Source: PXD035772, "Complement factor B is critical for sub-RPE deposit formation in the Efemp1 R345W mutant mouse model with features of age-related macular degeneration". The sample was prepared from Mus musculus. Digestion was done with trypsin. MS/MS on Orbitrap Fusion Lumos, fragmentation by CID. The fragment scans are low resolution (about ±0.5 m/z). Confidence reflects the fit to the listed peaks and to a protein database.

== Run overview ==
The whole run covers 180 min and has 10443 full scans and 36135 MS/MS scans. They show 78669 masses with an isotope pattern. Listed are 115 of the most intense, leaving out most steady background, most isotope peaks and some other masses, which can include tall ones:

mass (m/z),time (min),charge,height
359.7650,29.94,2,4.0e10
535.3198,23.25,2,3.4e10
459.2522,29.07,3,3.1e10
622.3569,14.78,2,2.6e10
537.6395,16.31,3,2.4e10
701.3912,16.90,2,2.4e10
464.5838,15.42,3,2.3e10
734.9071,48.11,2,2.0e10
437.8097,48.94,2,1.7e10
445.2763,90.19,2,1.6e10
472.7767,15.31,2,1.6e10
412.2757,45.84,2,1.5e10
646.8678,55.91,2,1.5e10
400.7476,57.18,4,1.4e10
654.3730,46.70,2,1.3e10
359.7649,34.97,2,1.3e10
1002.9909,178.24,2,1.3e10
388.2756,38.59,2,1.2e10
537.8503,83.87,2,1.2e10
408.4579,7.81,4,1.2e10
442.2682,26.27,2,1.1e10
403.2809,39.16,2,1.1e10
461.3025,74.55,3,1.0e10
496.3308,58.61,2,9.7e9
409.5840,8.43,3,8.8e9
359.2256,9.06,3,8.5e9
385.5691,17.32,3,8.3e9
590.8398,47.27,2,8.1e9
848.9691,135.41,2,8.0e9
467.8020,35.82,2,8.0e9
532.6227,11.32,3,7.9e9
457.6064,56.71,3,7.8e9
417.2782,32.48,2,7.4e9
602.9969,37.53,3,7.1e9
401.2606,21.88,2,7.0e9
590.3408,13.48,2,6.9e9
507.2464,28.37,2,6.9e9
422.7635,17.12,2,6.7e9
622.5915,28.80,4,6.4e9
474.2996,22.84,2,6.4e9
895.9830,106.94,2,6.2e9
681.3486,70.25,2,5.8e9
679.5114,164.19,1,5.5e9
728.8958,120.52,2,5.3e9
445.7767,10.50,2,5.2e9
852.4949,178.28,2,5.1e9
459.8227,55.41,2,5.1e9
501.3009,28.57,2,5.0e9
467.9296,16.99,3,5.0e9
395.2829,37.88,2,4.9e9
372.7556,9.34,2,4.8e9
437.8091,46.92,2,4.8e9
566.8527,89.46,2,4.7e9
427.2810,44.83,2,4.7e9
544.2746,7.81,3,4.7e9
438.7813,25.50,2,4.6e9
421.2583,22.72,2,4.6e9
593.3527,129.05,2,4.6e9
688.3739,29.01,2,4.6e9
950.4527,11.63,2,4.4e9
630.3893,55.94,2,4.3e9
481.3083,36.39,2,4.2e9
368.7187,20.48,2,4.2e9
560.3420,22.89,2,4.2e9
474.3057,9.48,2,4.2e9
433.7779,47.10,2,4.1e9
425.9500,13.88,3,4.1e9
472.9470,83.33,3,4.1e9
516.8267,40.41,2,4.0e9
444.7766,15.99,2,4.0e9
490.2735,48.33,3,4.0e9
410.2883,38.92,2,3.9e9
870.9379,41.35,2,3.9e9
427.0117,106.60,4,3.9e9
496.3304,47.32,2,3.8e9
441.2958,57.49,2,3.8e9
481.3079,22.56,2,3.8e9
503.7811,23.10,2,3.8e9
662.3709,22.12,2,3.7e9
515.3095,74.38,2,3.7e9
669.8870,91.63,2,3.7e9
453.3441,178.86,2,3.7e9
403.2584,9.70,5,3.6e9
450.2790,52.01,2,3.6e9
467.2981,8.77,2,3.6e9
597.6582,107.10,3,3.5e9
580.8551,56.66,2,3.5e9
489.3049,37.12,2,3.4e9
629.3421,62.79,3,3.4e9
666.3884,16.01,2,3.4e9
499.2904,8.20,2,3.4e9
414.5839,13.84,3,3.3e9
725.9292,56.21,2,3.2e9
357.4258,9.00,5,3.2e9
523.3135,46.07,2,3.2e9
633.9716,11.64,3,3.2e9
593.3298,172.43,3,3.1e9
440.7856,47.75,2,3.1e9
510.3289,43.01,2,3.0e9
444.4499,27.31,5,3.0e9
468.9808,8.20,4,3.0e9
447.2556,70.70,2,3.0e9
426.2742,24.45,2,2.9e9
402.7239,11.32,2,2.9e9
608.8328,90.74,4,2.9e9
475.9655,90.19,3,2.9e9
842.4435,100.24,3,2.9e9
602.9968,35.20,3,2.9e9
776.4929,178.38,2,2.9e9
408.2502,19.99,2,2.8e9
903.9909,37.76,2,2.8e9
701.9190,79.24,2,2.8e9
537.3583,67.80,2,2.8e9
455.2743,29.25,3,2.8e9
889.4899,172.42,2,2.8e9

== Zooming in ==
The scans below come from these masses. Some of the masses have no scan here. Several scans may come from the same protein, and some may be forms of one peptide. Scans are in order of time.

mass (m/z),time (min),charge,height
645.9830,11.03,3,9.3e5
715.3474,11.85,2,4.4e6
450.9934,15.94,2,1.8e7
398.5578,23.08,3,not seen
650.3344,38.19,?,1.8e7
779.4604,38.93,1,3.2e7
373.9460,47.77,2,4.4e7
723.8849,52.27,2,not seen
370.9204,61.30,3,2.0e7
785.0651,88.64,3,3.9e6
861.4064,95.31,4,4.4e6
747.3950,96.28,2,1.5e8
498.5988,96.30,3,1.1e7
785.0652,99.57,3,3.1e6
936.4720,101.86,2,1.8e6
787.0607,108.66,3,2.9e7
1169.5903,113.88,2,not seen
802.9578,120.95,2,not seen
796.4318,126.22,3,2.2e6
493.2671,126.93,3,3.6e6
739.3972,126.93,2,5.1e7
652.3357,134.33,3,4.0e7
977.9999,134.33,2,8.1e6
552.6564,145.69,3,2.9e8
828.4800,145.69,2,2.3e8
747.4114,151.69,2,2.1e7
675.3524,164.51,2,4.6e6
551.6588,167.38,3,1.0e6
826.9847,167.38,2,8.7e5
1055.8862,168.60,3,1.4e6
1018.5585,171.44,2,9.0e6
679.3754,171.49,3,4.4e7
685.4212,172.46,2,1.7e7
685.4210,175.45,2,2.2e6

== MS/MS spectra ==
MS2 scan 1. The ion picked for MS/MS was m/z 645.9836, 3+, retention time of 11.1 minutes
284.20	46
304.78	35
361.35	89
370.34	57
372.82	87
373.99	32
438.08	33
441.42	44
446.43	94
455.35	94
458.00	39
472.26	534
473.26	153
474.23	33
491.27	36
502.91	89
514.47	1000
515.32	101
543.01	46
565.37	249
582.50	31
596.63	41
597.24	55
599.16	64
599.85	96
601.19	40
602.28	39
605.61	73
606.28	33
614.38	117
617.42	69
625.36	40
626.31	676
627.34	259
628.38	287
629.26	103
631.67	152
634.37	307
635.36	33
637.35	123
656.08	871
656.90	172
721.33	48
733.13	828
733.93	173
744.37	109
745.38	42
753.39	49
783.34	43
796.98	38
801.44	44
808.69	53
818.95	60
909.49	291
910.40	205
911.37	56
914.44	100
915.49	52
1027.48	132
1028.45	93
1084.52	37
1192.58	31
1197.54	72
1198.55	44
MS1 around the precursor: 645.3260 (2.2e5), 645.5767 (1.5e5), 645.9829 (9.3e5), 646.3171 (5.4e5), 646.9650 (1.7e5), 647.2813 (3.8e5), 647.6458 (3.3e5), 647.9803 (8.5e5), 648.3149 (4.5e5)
Peak assignments:
y8 744.37
y8 2+ 372.82
y9 +G 801.44
y10 +P(+15.99) 914.44
y11 +P(+15.99) 1027.48
y11 2+ 514.47
y12 +G 1084.52
y13 +P(+15.99) 1197.54
y14 2+ +P(+15.99) 656.08
y16 2+ +PG 733.13
y17 2+ +Q 796.98
b2 +(+229.16)-NQ 472.26
b4 +PG 626.31
b7 +P(+15.99)P(+15.99)G 909.49
b10 +P(+15.99)P(+15.99)G 1192.58
y7-NH3 614.38
y9-H2O 783.34
b5-H2O 721.33
b7 2+ or b2-NH3 455.35
b2 isotope 473.26
b4 isotope 627.34
y8 isotope 745.38
b7 isotope 910.40
y10 isotope 915.49
y11 isotope 1028.45
y13 isotope 1198.55
Ranking:
* (+229.16)-NQPGP(+15.99)P(+15.99)GP(+15.99)P(+15.99)GP(+15.99)P(+15.99)GSAGAR [toss-up, 40%]
* (+229.16)-NQP(+15.99)GPP(+15.99)GP(+15.99)P(+15.99)GP(+15.99)P(+15.99)GSAGAR [long shot, 35%]
These differ only in where the modification sits.

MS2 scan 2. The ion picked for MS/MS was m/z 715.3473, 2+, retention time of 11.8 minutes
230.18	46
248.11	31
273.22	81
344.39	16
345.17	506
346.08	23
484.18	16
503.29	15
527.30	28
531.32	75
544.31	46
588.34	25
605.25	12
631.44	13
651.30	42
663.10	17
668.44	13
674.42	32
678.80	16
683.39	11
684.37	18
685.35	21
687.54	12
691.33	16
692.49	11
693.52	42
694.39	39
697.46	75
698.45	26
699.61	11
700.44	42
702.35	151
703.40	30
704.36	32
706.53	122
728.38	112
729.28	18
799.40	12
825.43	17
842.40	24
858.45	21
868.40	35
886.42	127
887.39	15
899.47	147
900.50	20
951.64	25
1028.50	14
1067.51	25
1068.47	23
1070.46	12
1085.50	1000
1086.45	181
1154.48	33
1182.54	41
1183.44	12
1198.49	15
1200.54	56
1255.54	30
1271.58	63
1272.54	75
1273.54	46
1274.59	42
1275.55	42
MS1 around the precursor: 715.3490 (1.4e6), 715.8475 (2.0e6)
Peak assignments:
y5 544.31
y7 +PS 728.38
y8 +N 842.40
y9 +G 899.47
y11 +GE 1085.50
b1 +(+229.16)-D 345.17
b3 +GE 531.32
b4 +G 588.34
b5 +N 702.35
b6 +P 799.40
b7 +S 886.42
b11 1255.54
y5-NH3 527.30
y11-H2O 1067.51
b5-H2O 684.37
b5-NH3 685.35
b7-H2O 868.40
a3 503.29
a5 674.42
a7 858.45
precursor-H2O 2+ 706.53
b5 isotope 703.40
y7 isotope 729.28
b7 isotope 887.39
y9 isotope 900.50
y11 isotope 1086.45
Ranking:
* (+229.16)-DGEGNPSPSQGR [near certain, 99%]

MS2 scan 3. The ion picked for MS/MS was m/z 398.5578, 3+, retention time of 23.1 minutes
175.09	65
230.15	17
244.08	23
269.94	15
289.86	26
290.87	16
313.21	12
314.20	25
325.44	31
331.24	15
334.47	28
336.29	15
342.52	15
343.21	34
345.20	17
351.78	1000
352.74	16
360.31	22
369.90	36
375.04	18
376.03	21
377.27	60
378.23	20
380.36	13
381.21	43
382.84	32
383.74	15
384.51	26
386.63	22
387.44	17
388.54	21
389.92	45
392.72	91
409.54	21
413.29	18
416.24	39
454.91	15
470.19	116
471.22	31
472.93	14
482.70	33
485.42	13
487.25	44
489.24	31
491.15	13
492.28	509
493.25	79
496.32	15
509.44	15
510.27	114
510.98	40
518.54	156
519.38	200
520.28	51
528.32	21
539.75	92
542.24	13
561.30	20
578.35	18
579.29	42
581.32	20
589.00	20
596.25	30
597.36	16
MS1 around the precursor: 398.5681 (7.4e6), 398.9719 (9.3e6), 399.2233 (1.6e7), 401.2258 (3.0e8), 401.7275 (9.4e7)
Peak assignments:
y1 +R 175.09
y4 +GVR 487.25
y6 2+ +SQ 351.78
b1 +(+229.16)-F 377.27
b2 +D 492.28
b3 +S 579.29
b7 2+ 510.27
y2-NH3 314.20
y4-NH3 470.19
precursor-H2O 3+ 392.72
b1 isotope 378.23
y4-NH3 isotope 471.22
b2 isotope 493.25
Ranking:
* (+229.16)-FDSQGVRR [very likely, 85%]

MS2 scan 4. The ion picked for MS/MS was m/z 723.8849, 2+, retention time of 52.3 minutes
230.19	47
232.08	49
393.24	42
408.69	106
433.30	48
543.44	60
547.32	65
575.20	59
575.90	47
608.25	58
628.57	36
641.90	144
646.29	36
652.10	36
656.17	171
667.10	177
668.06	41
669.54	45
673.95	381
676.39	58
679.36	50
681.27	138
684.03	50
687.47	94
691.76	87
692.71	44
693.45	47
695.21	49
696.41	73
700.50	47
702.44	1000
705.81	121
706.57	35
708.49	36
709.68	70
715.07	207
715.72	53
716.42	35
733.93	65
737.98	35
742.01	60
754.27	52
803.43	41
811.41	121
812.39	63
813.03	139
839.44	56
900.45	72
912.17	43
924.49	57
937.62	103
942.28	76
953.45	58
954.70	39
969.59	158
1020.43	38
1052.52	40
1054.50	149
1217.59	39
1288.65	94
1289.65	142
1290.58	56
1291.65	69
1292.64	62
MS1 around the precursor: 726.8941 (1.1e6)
Peak assignments:
y2 +GK(+229.16) 433.30
y3 +N 547.32
y4 +E 676.39
y5 +Y 839.44
y6 +N 953.45
y7 +T 1054.50
b1 +(+229.16)-Y 393.24
b3 +TN 608.25
b5 +YE 900.45
b4-NH3 754.27
precursor-H2O 2+ 715.07
Ranking:
* (+229.16)-YTNYENGK(+229.16) [very likely, 90%]

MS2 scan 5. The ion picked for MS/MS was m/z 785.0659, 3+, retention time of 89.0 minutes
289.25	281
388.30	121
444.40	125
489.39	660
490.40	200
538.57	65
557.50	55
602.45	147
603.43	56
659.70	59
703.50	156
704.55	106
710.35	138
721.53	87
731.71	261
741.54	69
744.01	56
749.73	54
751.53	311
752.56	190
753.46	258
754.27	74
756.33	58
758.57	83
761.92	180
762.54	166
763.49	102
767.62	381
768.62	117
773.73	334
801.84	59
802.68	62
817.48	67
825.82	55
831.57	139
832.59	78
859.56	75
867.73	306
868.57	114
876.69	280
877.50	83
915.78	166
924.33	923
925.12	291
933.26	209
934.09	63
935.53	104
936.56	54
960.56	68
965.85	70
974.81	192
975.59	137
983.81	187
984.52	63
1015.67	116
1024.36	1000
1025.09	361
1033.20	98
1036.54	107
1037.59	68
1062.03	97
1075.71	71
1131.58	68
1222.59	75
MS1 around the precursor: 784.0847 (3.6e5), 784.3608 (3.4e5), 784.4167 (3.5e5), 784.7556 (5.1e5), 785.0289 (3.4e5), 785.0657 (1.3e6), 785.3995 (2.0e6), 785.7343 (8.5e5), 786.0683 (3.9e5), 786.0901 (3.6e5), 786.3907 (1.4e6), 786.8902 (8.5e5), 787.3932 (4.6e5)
Peak assignments: nothing assigned
Ranking: no confident match

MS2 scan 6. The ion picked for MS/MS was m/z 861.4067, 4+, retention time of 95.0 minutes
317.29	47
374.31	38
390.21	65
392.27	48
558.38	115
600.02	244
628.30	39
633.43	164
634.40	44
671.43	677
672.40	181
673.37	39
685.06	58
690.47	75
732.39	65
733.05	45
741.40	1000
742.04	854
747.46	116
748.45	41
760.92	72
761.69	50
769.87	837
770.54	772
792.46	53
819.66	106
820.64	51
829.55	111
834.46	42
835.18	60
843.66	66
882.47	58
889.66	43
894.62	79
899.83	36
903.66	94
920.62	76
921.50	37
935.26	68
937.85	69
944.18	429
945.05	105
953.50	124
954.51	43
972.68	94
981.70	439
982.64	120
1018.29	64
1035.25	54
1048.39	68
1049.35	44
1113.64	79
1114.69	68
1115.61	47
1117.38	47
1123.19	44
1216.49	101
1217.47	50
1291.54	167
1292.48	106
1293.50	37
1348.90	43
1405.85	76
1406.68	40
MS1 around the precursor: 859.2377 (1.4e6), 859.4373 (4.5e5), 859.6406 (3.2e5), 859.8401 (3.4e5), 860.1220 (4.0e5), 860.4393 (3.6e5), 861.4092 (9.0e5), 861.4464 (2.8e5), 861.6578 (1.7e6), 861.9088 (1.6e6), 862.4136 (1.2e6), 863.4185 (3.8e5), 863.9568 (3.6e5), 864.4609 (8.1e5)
Peak assignments: nothing assigned
Ranking: none found

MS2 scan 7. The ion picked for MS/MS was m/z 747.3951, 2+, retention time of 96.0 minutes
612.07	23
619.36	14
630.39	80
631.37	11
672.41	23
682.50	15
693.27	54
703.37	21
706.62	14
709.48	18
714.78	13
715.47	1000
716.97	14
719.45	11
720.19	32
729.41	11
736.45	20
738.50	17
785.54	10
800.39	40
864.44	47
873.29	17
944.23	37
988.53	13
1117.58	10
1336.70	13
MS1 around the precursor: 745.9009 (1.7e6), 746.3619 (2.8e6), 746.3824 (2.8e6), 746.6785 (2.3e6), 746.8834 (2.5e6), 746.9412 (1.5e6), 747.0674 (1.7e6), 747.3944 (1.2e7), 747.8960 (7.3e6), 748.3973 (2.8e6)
Peak assignments:
y5 630.39
b6 864.44
y5 isotope 631.37
Ranking:
* (+229.16)-M(+15.99)EGSVDLLQTR [very likely, 90%]

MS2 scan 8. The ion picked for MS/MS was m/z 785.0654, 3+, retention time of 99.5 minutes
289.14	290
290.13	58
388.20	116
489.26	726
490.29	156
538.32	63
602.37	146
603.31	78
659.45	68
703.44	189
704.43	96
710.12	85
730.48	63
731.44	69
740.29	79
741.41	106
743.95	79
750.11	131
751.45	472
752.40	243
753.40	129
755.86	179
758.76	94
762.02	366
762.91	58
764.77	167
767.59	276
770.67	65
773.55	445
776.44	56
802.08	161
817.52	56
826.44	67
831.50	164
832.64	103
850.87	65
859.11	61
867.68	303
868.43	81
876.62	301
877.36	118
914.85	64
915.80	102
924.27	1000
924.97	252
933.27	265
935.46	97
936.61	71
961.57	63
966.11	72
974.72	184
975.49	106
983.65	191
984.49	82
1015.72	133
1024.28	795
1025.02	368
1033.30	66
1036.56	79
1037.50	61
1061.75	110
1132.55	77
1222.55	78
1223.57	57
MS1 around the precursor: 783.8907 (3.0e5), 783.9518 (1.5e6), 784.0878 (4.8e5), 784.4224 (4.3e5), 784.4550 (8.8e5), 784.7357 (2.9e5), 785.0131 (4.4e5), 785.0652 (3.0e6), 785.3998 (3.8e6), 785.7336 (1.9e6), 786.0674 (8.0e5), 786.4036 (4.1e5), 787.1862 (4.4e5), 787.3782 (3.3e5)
Peak assignments: nothing assigned
Ranking: not identified

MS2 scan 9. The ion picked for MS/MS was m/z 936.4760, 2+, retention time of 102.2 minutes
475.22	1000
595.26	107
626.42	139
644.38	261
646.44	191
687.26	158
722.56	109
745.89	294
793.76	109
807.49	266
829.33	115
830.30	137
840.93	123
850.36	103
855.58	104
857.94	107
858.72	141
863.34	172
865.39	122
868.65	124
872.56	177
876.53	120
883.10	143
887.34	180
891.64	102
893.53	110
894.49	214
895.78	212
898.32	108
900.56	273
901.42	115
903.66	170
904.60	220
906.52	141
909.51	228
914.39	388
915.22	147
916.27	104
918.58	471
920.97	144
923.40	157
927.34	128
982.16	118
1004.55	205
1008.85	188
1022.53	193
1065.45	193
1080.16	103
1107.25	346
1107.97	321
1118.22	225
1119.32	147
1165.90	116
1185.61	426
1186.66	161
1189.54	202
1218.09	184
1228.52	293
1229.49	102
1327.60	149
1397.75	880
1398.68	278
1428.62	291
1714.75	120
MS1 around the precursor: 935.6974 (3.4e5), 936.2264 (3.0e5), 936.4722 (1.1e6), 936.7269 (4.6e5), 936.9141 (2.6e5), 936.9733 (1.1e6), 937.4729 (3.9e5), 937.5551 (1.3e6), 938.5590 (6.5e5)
Peak assignments:
y5 475.22
y7 +PD 687.26
y8 +Y 850.36
y10 +SQ 1065.45
y11 +Y 1228.52
y12 +V 1327.60
y13 +T 1428.62
b4 644.38
b5 +Y 807.49
b6 +S 894.49
b7 +Q 1022.53
b8 +Y 1185.61
b10 +PD 1397.75
b4-H2O 626.42
b6-H2O 876.53
b7-H2O 1004.55
precursor-H2O 2+ 927.34
b8 isotope 1186.66
y11 isotope 1229.49
b10 isotope 1398.68
Ranking:
* (+229.16)-TITVYSQYPDGEGGR [very likely, 90%]

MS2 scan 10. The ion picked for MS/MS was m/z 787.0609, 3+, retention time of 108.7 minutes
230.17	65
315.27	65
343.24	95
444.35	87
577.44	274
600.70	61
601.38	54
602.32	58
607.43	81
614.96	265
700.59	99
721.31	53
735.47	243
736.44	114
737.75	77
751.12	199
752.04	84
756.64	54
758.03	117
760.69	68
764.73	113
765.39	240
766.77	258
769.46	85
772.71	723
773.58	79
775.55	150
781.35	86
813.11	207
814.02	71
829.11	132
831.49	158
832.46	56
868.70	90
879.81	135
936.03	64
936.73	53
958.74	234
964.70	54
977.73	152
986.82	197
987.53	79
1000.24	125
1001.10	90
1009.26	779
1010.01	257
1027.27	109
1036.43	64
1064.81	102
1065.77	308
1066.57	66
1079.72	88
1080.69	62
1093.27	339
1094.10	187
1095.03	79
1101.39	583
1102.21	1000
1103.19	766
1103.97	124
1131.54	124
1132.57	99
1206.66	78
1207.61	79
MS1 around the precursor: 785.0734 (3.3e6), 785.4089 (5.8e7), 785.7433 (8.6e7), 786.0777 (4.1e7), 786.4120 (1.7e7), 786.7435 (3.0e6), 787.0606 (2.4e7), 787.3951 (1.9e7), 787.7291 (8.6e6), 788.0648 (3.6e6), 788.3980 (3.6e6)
Peak assignments:
y6 602.32
y8 +QT 831.49
y11 +GNE 1131.54
y16 2+ 813.11
y18 2+ +YQ 958.74
y19 2+ +T 1009.26
b1 +(+229.16)-I 343.24
b2 +T 444.35
b3 +Y 607.43
b4 +Q 735.47
b9 2+ 614.96
b11 2+ +GN 700.59
b13 2+ +EQ 829.11
b14 2+ +T 879.81
b15 2+ +I 936.03
b16 2+ +T 986.82
b18 2+ +VG 1064.81
b19 2+ +G 1093.27
b16-H2O 2+ 977.73
b17-H2O 2+ 1027.27
a1 315.27
y15 2+ or b12 2+ 764.73
precursor-H2O 3+ 781.35
b4 isotope 736.44
y11 isotope 1132.57
Ranking:
* (+229.16)-ITYQPSTGEGNEQTITVGGR + a sodium ion in place of a proton (+21.982 Da) (site open) [toss-up, 40%]

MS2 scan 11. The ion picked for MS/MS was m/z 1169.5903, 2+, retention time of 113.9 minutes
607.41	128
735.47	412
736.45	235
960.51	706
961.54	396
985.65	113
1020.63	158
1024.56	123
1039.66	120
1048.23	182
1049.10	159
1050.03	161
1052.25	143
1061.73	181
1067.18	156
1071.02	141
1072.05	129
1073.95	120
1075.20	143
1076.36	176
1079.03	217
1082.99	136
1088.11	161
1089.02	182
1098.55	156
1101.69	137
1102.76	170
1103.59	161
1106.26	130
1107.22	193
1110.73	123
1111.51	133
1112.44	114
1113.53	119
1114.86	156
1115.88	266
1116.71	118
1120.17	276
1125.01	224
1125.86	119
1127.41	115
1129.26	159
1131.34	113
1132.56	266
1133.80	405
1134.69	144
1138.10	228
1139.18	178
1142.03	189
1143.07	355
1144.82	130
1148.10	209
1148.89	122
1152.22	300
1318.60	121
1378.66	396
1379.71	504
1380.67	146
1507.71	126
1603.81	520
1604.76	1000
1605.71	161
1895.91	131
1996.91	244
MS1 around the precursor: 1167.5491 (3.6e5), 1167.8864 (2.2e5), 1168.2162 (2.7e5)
Peak assignments:
y9 960.51
y11 +GN(+0.98) 1132.56
y13 +GE 1318.60
y16 +PST 1603.81
b3 +(+229.16)-ITY 607.41
b4 +Q 735.47
b7 +PST 1020.63
b11 1378.66
b12 +E 1507.71
b4 isotope 736.45
y9 isotope 961.54
Ranking:
* (+229.16)-ITYQPSTGEGN(+0.98)EQTITVGGR [very likely, 90%]

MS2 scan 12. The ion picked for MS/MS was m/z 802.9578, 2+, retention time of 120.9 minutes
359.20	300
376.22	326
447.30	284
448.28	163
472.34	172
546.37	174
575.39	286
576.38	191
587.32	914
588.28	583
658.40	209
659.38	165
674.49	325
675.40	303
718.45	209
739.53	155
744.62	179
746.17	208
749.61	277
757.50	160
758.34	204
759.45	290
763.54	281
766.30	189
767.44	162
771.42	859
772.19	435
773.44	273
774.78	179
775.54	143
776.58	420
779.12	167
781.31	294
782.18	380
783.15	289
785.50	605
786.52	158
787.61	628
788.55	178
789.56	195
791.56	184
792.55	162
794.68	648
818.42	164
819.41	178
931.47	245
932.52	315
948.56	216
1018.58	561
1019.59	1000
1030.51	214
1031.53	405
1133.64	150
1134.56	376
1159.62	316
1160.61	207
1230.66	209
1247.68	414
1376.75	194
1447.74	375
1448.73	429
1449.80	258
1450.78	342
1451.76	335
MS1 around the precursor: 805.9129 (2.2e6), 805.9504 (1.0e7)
Peak assignments:
y1 +K(+229.16) 376.22
y2 +A 447.30
y3 +Q 575.39
y4 +V 674.49
y5 +I 787.61
y7 +AC(+57.02) 1018.58
y8 +D 1133.64
b1 +(+229.16)-E 359.20
b2 +I 472.34
b3 +D 587.32
b4 +A 658.40
b5 +C(+57.02) 818.42
b6 +I 931.47
b7 +V 1030.51
y5 isotope 788.55
Ranking:
* (+229.16)-EIDAC(+57.02)IVQAK(+229.16) [near certain, 99%]

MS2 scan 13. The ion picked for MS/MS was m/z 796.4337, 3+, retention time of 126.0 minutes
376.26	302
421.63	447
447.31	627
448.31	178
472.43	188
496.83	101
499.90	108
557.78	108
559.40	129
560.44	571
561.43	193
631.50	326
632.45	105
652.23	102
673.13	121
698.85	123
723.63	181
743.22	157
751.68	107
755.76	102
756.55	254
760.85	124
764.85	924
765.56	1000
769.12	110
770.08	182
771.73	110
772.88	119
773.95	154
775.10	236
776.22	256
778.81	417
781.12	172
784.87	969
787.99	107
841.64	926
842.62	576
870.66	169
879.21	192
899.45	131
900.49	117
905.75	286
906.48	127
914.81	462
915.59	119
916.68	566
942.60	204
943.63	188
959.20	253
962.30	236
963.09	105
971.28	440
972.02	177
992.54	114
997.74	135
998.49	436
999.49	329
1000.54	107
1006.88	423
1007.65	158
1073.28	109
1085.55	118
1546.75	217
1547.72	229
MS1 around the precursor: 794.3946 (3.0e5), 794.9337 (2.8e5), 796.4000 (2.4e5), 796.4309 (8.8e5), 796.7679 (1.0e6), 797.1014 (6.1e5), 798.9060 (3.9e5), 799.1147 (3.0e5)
Peak assignments:
y1 +K(+229.16) 376.26
y2 +A 447.31
y3 +I 560.44
y4 +A 631.50
y6 +PL 841.64
y7 +T 942.60
y11 2+ 652.23
b4 559.40
b7 +PNE 899.45
b8 +V 998.49
b8 2+ 499.90
b9 +S 1085.55
b12 2+ +SN(+0.98)G 673.13
b13 2+ +T 723.63
b14 +T 1546.75
b14 2+ 773.95
b16 2+ +PL 879.21
b18 2+ +AI 971.28
b19 2+ +A 1006.88
b14-H2O 2+ 764.85
b19-H2O 2+ 997.74
b17 2+ or y16 2+ 914.81
y2 isotope 448.31
y3 isotope 561.43
y4 isotope 632.45
y6 isotope 842.62
b8 isotope 999.49
b14 isotope 1547.72
Ranking:
* (+229.16)-NGASPNEVSSN(+0.98)GTTPLAIAK(+229.16) [very likely, 95%]

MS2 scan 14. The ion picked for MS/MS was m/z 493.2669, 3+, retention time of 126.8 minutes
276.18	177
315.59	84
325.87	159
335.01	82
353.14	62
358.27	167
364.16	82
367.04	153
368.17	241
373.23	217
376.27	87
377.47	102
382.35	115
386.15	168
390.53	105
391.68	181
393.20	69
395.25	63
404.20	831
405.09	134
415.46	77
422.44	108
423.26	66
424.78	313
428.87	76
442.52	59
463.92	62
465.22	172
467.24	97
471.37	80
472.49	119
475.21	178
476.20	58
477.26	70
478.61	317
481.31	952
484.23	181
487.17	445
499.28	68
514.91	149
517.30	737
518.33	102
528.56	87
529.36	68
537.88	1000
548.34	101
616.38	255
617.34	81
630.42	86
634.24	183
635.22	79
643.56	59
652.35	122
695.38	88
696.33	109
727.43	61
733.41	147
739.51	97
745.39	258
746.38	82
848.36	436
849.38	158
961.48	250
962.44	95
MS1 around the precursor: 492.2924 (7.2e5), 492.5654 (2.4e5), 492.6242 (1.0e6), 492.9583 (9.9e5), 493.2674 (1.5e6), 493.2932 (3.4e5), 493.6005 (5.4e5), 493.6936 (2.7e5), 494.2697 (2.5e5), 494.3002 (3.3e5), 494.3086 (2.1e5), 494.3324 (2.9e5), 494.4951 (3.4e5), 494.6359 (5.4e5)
Peak assignments:
y2 +TR 276.18
y3 +Q 404.20
y4 +L 517.30
y5 +L 630.42
y5 2+ 315.59
y6 +D 745.39
y6 2+ 373.23
b4 634.24
b5 +V 733.41
b6 +D 848.36
b6 2+ 424.78
b7 +L 961.48
b7 2+ 481.31
b8 2+ +L 537.88
b10 2+ +QT 652.35
y3-H2O 386.15
y4-H2O 499.28
y6-H2O 727.43
b5-H2O 2+ 358.27
b10-H2O 2+ 643.56
precursor-H2O 3+ 487.17
y3 isotope 405.09
y4 isotope 518.33
b4 isotope 635.22
y6 isotope 746.38
b6 isotope 849.38
b7 isotope 962.44
Ranking:
* (+229.16)-MEGSVDLLQTR [near certain, 99%]

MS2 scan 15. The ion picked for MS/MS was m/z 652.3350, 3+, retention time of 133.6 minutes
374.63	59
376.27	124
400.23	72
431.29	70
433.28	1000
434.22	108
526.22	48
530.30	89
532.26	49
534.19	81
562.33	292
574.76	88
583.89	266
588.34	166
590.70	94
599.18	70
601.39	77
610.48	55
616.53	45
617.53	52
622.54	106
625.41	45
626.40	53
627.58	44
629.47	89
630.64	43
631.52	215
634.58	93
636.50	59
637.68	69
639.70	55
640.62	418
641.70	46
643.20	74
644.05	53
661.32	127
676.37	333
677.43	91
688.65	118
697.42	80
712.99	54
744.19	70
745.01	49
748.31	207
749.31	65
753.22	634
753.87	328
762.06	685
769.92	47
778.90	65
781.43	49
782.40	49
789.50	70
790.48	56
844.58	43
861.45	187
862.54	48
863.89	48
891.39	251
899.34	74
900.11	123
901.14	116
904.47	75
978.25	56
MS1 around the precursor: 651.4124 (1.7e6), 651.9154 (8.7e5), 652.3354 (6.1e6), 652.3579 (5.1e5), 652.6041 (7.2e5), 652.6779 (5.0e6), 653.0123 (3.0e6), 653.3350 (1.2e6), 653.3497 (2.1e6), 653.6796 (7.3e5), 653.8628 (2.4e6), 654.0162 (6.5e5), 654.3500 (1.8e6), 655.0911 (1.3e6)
Peak assignments:
y1 +K(+229.16) 376.27
y2 +G 433.28
y3 +E 562.33
y4 +N 676.37
y5 +L 789.50
y6 +D 904.47
b3 +(+229.16)-DGQ 530.30
b4 +A 601.39
b5 +M(+15.99) 748.31
b6 +L 861.45
b7 2+ +W(+3.99) 526.22
b8 2+ +D 583.89
b9 2+ +L 640.62
b11 2+ +NE 762.06
b8-H2O 2+ 574.76
b9-H2O 2+ 631.52
y2 isotope 434.22
y4 isotope 677.43
b5 isotope 749.31
b6 isotope 862.54
Ranking:
* (+229.16)-DGQAM(+15.99)LW(+3.99)DLNEGK(+229.16) [very likely, 90%]

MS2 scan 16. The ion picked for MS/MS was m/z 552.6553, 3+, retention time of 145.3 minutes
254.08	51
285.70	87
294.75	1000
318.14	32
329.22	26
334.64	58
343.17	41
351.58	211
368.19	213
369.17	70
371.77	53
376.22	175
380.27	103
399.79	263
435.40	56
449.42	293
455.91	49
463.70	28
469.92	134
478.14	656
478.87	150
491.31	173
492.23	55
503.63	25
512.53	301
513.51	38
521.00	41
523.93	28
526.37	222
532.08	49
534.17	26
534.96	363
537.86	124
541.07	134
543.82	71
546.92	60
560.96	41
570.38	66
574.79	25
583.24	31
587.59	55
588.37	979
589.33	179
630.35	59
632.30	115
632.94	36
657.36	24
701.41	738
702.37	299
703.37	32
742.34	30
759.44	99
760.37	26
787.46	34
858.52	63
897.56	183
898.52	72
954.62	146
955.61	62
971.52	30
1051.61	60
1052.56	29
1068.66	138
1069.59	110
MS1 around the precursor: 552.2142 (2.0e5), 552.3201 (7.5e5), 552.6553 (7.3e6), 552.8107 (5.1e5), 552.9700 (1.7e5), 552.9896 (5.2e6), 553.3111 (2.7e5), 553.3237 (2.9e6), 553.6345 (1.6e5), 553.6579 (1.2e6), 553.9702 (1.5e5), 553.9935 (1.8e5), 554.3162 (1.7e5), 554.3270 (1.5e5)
Peak assignments:
y1 +K(+229.16) 376.22
y2 +D 491.31
y3 +P 588.37
y3 2+ 294.75
y4 +N 702.37
y5 +G 759.44
y5 2+ 380.27
y6 +V 858.52
y10 2+ 657.36
b1 +(+229.16)-I 343.17
b3 +TW 630.35
b4 +A 701.41
b5 2+ +P 399.79
b6 +V 897.56
b6 2+ 449.42
b7 +G 954.62
b8 +N 1068.66
b8 2+ 534.96
y3-H2O 570.38
b8-NH3 1051.61
b7 2+ or y7 2+ 478.14
b10-H2O 2+ or b10-NH3 2+ 632.30
y2 isotope 492.23
y3 isotope 589.33
y4 isotope 703.37
y5 isotope 760.37
b6 isotope 898.52
b8-NH3 isotope 1052.56
b8 isotope 1069.59
Ranking:
* (+229.16)-ITWAPVGNPDK(+229.16) [near certain, 99%]

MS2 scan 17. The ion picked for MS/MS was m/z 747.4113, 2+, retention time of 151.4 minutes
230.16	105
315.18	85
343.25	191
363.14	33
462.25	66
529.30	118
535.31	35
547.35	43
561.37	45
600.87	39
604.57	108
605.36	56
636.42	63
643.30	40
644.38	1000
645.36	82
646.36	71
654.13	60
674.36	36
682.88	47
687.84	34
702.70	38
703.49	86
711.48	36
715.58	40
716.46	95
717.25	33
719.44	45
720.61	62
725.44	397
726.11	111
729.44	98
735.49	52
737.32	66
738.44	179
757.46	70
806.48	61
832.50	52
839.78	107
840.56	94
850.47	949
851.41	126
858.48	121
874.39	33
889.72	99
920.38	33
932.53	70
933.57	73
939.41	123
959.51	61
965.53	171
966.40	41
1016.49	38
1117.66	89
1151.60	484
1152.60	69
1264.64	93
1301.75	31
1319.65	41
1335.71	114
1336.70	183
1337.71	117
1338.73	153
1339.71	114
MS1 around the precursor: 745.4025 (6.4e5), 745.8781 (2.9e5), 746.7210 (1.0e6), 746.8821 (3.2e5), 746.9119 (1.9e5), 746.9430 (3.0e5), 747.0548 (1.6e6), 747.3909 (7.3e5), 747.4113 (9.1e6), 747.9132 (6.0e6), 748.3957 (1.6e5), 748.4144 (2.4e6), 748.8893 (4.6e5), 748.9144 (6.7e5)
Peak assignments:
y5 535.31
y6 +T 636.42
y7 +T 737.32
y8 +L 850.47
y9 +D 965.53
y10 +W 1151.60
b1 +(+229.16)-L 343.25
b2 +W 529.30
b3 +D 644.38
b4 +L 757.46
b5 +T 858.48
b6 +T 959.51
b7 +G 1016.49
b8 +T 1117.66
b10 +TT 1319.65
y7-H2O 719.44
y8-H2O 832.50
b10-H2O 1301.75
a1 315.18
a4 729.44
precursor-H2O 2+ 738.44
b3 isotope 645.36
y8 isotope 851.41
y9 isotope 966.40
y10 isotope 1152.60
Ranking:
* (+229.16)-LWDLTTGTTTR [near certain, 99%]

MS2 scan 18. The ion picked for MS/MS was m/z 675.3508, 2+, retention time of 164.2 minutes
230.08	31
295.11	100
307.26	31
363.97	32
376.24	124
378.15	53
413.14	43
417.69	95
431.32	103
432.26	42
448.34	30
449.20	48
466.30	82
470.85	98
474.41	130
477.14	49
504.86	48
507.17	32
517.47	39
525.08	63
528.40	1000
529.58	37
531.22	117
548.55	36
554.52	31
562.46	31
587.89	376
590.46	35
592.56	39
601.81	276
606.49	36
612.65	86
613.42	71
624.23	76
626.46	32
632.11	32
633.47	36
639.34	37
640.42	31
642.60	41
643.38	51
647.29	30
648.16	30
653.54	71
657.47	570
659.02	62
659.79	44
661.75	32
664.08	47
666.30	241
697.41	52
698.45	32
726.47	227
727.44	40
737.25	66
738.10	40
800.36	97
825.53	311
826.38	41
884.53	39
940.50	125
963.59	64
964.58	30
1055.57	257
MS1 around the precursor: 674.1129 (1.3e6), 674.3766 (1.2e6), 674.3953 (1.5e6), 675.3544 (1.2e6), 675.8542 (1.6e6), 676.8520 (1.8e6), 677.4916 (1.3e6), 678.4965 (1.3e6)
Peak assignments:
y2 +FE 295.11
y4 +DD 525.08
y5 +V 624.23
y6 +I 737.25
y7 +F 884.53
b2 +(+229.16)-HV 466.30
b4 +FI 726.47
b5 +V 825.53
b6 +D 940.50
b6 2+ 470.85
b7 +D 1055.57
b7 2+ 528.40
b8 2+ +F 601.81
y4-H2O 507.17
b2-H2O 448.34
precursor-H2O 2+ 666.30
b4 isotope 727.44
y6 isotope 738.10
b5 isotope 826.38
Ranking:
* (+229.16)-HVFIVDDFE [near certain, 99%]

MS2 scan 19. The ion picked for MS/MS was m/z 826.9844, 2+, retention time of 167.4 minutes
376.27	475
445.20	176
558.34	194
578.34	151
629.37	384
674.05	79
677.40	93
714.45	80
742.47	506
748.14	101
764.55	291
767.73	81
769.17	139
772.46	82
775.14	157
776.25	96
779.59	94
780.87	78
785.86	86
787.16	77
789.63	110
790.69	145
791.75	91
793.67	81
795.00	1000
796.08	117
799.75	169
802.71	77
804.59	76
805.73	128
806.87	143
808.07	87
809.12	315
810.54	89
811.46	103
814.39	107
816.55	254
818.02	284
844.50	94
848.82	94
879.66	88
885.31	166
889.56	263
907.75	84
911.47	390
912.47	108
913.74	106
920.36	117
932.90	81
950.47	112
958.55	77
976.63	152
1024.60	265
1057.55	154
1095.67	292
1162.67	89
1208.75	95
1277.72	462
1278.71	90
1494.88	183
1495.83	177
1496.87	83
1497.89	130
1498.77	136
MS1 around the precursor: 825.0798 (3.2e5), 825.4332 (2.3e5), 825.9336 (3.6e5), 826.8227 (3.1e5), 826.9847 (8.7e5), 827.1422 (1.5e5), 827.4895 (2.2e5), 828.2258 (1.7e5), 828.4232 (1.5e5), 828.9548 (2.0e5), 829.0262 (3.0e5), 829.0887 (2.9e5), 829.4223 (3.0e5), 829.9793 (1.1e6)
Peak assignments:
y1 +K(+229.16) 376.27
y3 +SD 578.34
y4 +V 677.40
y5 +S 764.55
y6 +F 911.47
y7 +L 1024.60
y8 +A 1095.67
y9 +L 1208.75
b2 +(+229.16)-SQ 445.20
b3 +L 558.34
b4 +A 629.37
b5 +L 742.47
b6 +F 889.56
b7 +S 976.63
b9 +VS 1162.67
b10 +D 1277.72
b7-H2O 958.55
b8-H2O 1057.55
a5 714.45
precursor-H2O 2+ 818.02
y6 isotope 912.47
b10 isotope 1278.71
Ranking:
* (+229.16)-SQLALFSVSDK(+229.16) [near certain, 99%]

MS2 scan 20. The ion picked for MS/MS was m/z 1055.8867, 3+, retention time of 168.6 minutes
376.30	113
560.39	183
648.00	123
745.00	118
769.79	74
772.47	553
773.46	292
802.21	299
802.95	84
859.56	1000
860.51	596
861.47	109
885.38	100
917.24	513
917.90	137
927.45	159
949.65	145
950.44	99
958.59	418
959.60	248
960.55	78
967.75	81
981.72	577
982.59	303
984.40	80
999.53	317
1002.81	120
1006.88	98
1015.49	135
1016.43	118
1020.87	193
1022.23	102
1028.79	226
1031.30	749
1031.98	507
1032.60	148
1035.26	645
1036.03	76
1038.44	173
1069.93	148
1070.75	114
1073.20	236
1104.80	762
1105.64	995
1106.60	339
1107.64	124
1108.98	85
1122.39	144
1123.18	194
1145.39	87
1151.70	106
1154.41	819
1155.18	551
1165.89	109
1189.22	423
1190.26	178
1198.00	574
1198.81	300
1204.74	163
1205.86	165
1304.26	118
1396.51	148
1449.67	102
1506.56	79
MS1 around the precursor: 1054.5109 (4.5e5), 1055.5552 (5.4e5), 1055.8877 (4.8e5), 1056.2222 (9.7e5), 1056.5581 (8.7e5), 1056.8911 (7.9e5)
Peak assignments:
y1 +K(+229.16) 376.30
y3 +AL 560.39
y5 +PD 772.47
y7 +VS 958.59
y8 +F 1105.64
y9 +V 1204.74
b10 2+ 802.21
b12 2+ +DD 917.24
b13 2+ +E 981.72
b14 2+ +V 1031.30
b15 2+ +F 1104.80
b16 2+ +V 1154.41
b17 2+ +S 1198.00
b14-H2O 2+ 1022.23
y6 or b11 2+ 859.56
y5 isotope 773.46
y7 isotope 959.60
y8 isotope 1106.60
Ranking:
* (+229.16)-M(+15.99)K(+229.16)PIEEGVEDDDEVFVSPDALK(+229.16) [near certain, 99%]

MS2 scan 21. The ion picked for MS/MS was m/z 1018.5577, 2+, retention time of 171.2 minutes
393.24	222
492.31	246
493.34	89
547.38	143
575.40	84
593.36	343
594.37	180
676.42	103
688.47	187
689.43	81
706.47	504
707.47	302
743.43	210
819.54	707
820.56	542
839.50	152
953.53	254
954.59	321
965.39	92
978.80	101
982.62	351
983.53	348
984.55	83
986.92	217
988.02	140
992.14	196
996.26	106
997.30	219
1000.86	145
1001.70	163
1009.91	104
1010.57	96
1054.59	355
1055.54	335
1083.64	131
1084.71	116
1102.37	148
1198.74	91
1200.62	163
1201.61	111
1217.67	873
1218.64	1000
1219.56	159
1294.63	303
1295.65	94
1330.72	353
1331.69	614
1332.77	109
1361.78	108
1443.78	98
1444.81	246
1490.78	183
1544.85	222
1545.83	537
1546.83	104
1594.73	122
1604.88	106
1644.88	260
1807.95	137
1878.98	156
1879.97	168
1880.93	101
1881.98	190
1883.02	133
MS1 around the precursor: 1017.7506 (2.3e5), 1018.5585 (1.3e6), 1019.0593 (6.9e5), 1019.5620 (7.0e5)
Relative to scan 4, the neutral mass is about 589.35 Da heavier. Shared peaks include scan 4's b1, y3, y4, y5, y6 and y7.
Peak assignments:
y3 +NGK(+229.16) 547.38
y4 +E 676.42
y5 +Y 839.50
y6 +N 953.53
y7 +T 1054.59
y8 +Y 1217.67
y9 +I 1330.72
y10 +L 1443.78
y11 +T 1544.85
b1 +(+229.16)-Y 393.24
b2 +V 492.31
b3 +T 593.36
b4 +L 706.47
b5 +I 819.54
b6 +Y 982.62
b7 +T 1083.64
y8-NH3 1200.62
b3-H2O 575.40
b4-H2O 688.47
precursor-H2O 2+ 1009.91
b2 isotope 493.34
b4-H2O isotope 689.43
b4 isotope 707.47
y8-NH3 isotope 1201.61
Ranking:
* (+229.16)-YVTLIYTNYENGK(+229.16) [near certain, 99%]

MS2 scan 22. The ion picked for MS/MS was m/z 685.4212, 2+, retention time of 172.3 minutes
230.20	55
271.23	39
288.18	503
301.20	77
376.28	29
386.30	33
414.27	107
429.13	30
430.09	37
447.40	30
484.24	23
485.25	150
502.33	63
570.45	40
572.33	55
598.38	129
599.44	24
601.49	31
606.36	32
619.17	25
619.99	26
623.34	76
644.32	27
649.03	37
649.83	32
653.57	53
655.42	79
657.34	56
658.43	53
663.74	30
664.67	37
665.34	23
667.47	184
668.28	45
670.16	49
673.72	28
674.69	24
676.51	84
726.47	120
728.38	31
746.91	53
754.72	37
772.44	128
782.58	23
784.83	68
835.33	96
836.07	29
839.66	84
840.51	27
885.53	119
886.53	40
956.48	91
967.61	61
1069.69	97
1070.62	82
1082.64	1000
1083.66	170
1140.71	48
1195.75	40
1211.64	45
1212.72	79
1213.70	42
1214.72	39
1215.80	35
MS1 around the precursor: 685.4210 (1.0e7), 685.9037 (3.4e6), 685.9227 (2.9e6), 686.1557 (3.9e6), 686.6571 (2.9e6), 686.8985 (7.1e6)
Peak assignments:
y2 +IR 288.18
y5 +LQN(+0.98) 644.32
y7 +GA 772.44
y8 +L 885.53
y9 +A 956.48
y10 +L 1069.69
b1 +(+229.16)-A 301.20
b2 +L 414.27
b3 +A 485.25
b4 +L 598.38
b5 +G 655.42
b6 +A 726.47
b7 +L 839.66
b8 +Q 967.61
b9 +N(+0.98) 1082.64
b10 +I 1195.75
y2-NH3 271.23
a2 386.30
a4 570.45
precursor-H2O 2+ 676.51
b4 isotope 599.44
b7 isotope 840.51
y8 isotope 886.53
y10 isotope 1070.62
b9 isotope 1083.66
Ranking:
* (+229.16)-ALALGALQN(+0.98)IR [near certain, 99%]

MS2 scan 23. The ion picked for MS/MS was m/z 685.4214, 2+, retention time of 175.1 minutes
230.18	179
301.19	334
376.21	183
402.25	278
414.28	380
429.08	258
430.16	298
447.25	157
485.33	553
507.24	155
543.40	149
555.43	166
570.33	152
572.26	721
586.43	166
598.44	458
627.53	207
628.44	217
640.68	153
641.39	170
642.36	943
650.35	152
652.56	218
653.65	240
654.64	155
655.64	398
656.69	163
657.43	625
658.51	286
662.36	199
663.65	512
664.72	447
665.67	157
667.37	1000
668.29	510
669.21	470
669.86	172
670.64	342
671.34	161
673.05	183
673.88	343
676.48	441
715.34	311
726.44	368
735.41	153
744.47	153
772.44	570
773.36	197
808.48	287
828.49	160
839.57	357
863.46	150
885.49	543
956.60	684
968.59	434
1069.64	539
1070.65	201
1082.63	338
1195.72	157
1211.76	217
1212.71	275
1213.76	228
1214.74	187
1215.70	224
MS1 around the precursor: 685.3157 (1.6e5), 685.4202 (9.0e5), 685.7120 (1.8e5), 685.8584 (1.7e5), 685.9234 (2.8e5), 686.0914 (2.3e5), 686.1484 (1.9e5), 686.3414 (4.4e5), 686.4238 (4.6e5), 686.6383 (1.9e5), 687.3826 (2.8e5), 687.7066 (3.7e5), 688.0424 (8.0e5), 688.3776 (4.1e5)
The same precursor as scan 22, but 3 min later. A modification may sit on another residue here, which would move the fragments between the two sites. The peaks in common include scan 22's b6, b7, b9, b10, y7, y8, y9 and y10.
Peak assignments:
y3 +NIR 402.25
y6 +ALQ(+0.98) 715.34
y7 +G 772.44
y8 +L 885.49
y9 +A 956.60
y10 +L 1069.64
b1 +(+229.16)-A 301.19
b2 +L 414.28
b3 +A 485.33
b4 +L 598.44
b6 +GA 726.44
b7 +L 839.57
b8 +Q(+0.98) 968.59
b9 +N 1082.63
b10 +I 1195.72
a4 570.33
precursor-H2O 2+ 676.48
y7 isotope 773.36
y10 isotope 1070.65
Ranking:
* (+229.16)-ALALGALQ(+0.98)NIR [near certain, 99%]

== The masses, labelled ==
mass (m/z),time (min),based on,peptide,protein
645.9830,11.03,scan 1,(+229.16)-NQPGP(+15.99)P(+15.99)GP(+15.99)P(+15.99)GP(+15.99)P(+15.99)GSAGAR (only a guess),"Col12a1, if the peptide is right"
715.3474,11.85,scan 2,(+229.16)-DGEGNPSPSQGR,Col12a1
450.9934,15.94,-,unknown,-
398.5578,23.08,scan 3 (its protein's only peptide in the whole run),(+229.16)-FDSQGVRR,Cd55 (rests on one peptide)
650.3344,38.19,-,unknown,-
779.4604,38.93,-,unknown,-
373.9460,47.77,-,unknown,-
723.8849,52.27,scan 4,(+229.16)-YTNYENGK(+229.16),Gstp1
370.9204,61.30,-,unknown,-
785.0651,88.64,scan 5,unknown,-
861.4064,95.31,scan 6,unknown,-
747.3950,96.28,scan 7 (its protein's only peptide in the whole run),(+229.16)-M(+15.99)EGSVDLLQTR,Cnga1 (rests on one peptide)
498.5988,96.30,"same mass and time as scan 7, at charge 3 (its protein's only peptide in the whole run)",(+229.16)-M(+15.99)EGSVDLLQTR,Cnga1 (rests on one peptide)
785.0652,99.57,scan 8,unknown,-
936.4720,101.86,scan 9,(+229.16)-TITVYSQYPDGEGGR,Col12a1
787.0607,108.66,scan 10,"(+229.16)-ITYQPSTGEGNEQTITVGGR plus a sodium ion in place of a proton (+21.982 Da), site not determined (only a guess)","Col12a1, if the peptide is right"
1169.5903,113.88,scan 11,(+229.16)-ITYQPSTGEGN(+0.98)EQTITVGGR,Col12a1
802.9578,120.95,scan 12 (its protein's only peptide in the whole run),(+229.16)-EIDAC(+57.02)IVQAK(+229.16),Reep4 (rests on one peptide)
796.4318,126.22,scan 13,(+229.16)-NGASPNEVSSN(+0.98)GTTPLAIAK(+229.16),Ank1
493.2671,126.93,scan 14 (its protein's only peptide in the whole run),(+229.16)-MEGSVDLLQTR,Cnga1 (rests on one peptide)
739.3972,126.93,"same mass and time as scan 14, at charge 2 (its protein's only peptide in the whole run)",(+229.16)-MEGSVDLLQTR,Cnga1 (rests on one peptide)
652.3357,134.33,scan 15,(+229.16)-DGQAM(+15.99)LW(+3.99)DLNEGK(+229.16),Rack1
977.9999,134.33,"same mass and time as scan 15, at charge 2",(+229.16)-DGQAM(+15.99)LW(+3.99)DLNEGK(+229.16),Rack1
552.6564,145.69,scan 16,(+229.16)-ITWAPVGNPDK(+229.16),Col12a1
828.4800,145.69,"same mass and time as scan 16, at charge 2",(+229.16)-ITWAPVGNPDK(+229.16),Col12a1
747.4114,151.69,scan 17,(+229.16)-LWDLTTGTTTR,Rack1
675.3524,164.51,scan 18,(+229.16)-HVFIVDDFE,Col12a1
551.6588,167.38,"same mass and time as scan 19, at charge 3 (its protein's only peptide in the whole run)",(+229.16)-SQLALFSVSDK(+229.16),Atic (rests on one peptide)
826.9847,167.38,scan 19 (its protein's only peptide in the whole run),(+229.16)-SQLALFSVSDK(+229.16),Atic (rests on one peptide)
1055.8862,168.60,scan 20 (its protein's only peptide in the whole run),(+229.16)-M(+15.99)K(+229.16)PIEEGVEDDDEVFVSPDALK(+229.16),Popdc1 (rests on one peptide)
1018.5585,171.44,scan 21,(+229.16)-YVTLIYTNYENGK(+229.16),Gstp1
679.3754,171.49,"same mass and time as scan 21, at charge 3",(+229.16)-YVTLIYTNYENGK(+229.16),Gstp1
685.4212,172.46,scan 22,(+229.16)-ALALGALQN(+0.98)IR,Col12a1
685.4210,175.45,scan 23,(+229.16)-ALALGALQ(+0.98)NIR,Col12a1

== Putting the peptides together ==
- Scans 2, 9, 11, 16, 18, 22 and 23: 6 peptides of Collagen alpha-1(XII) chain (Col12a1, Q60847). These scans cover residues 1687-1697, 1787-1806, 1822-1836, 2012-2023, 2387-2397 and 2481-2489 of its 3120 residues. Scans 1 and 10 may belong here too.
- Scans 4 and 21: 2 peptides of Glutathione S-transferase P 1 (Gstp1, P19157). These scans cover residues 104-116 of its 210 residues.
- Scans 15 and 17: 2 peptides of Small ribosomal subunit protein RACK1 (Rack1, P68040). These scans cover residues 89-99 and 213-225 of its 317 residues.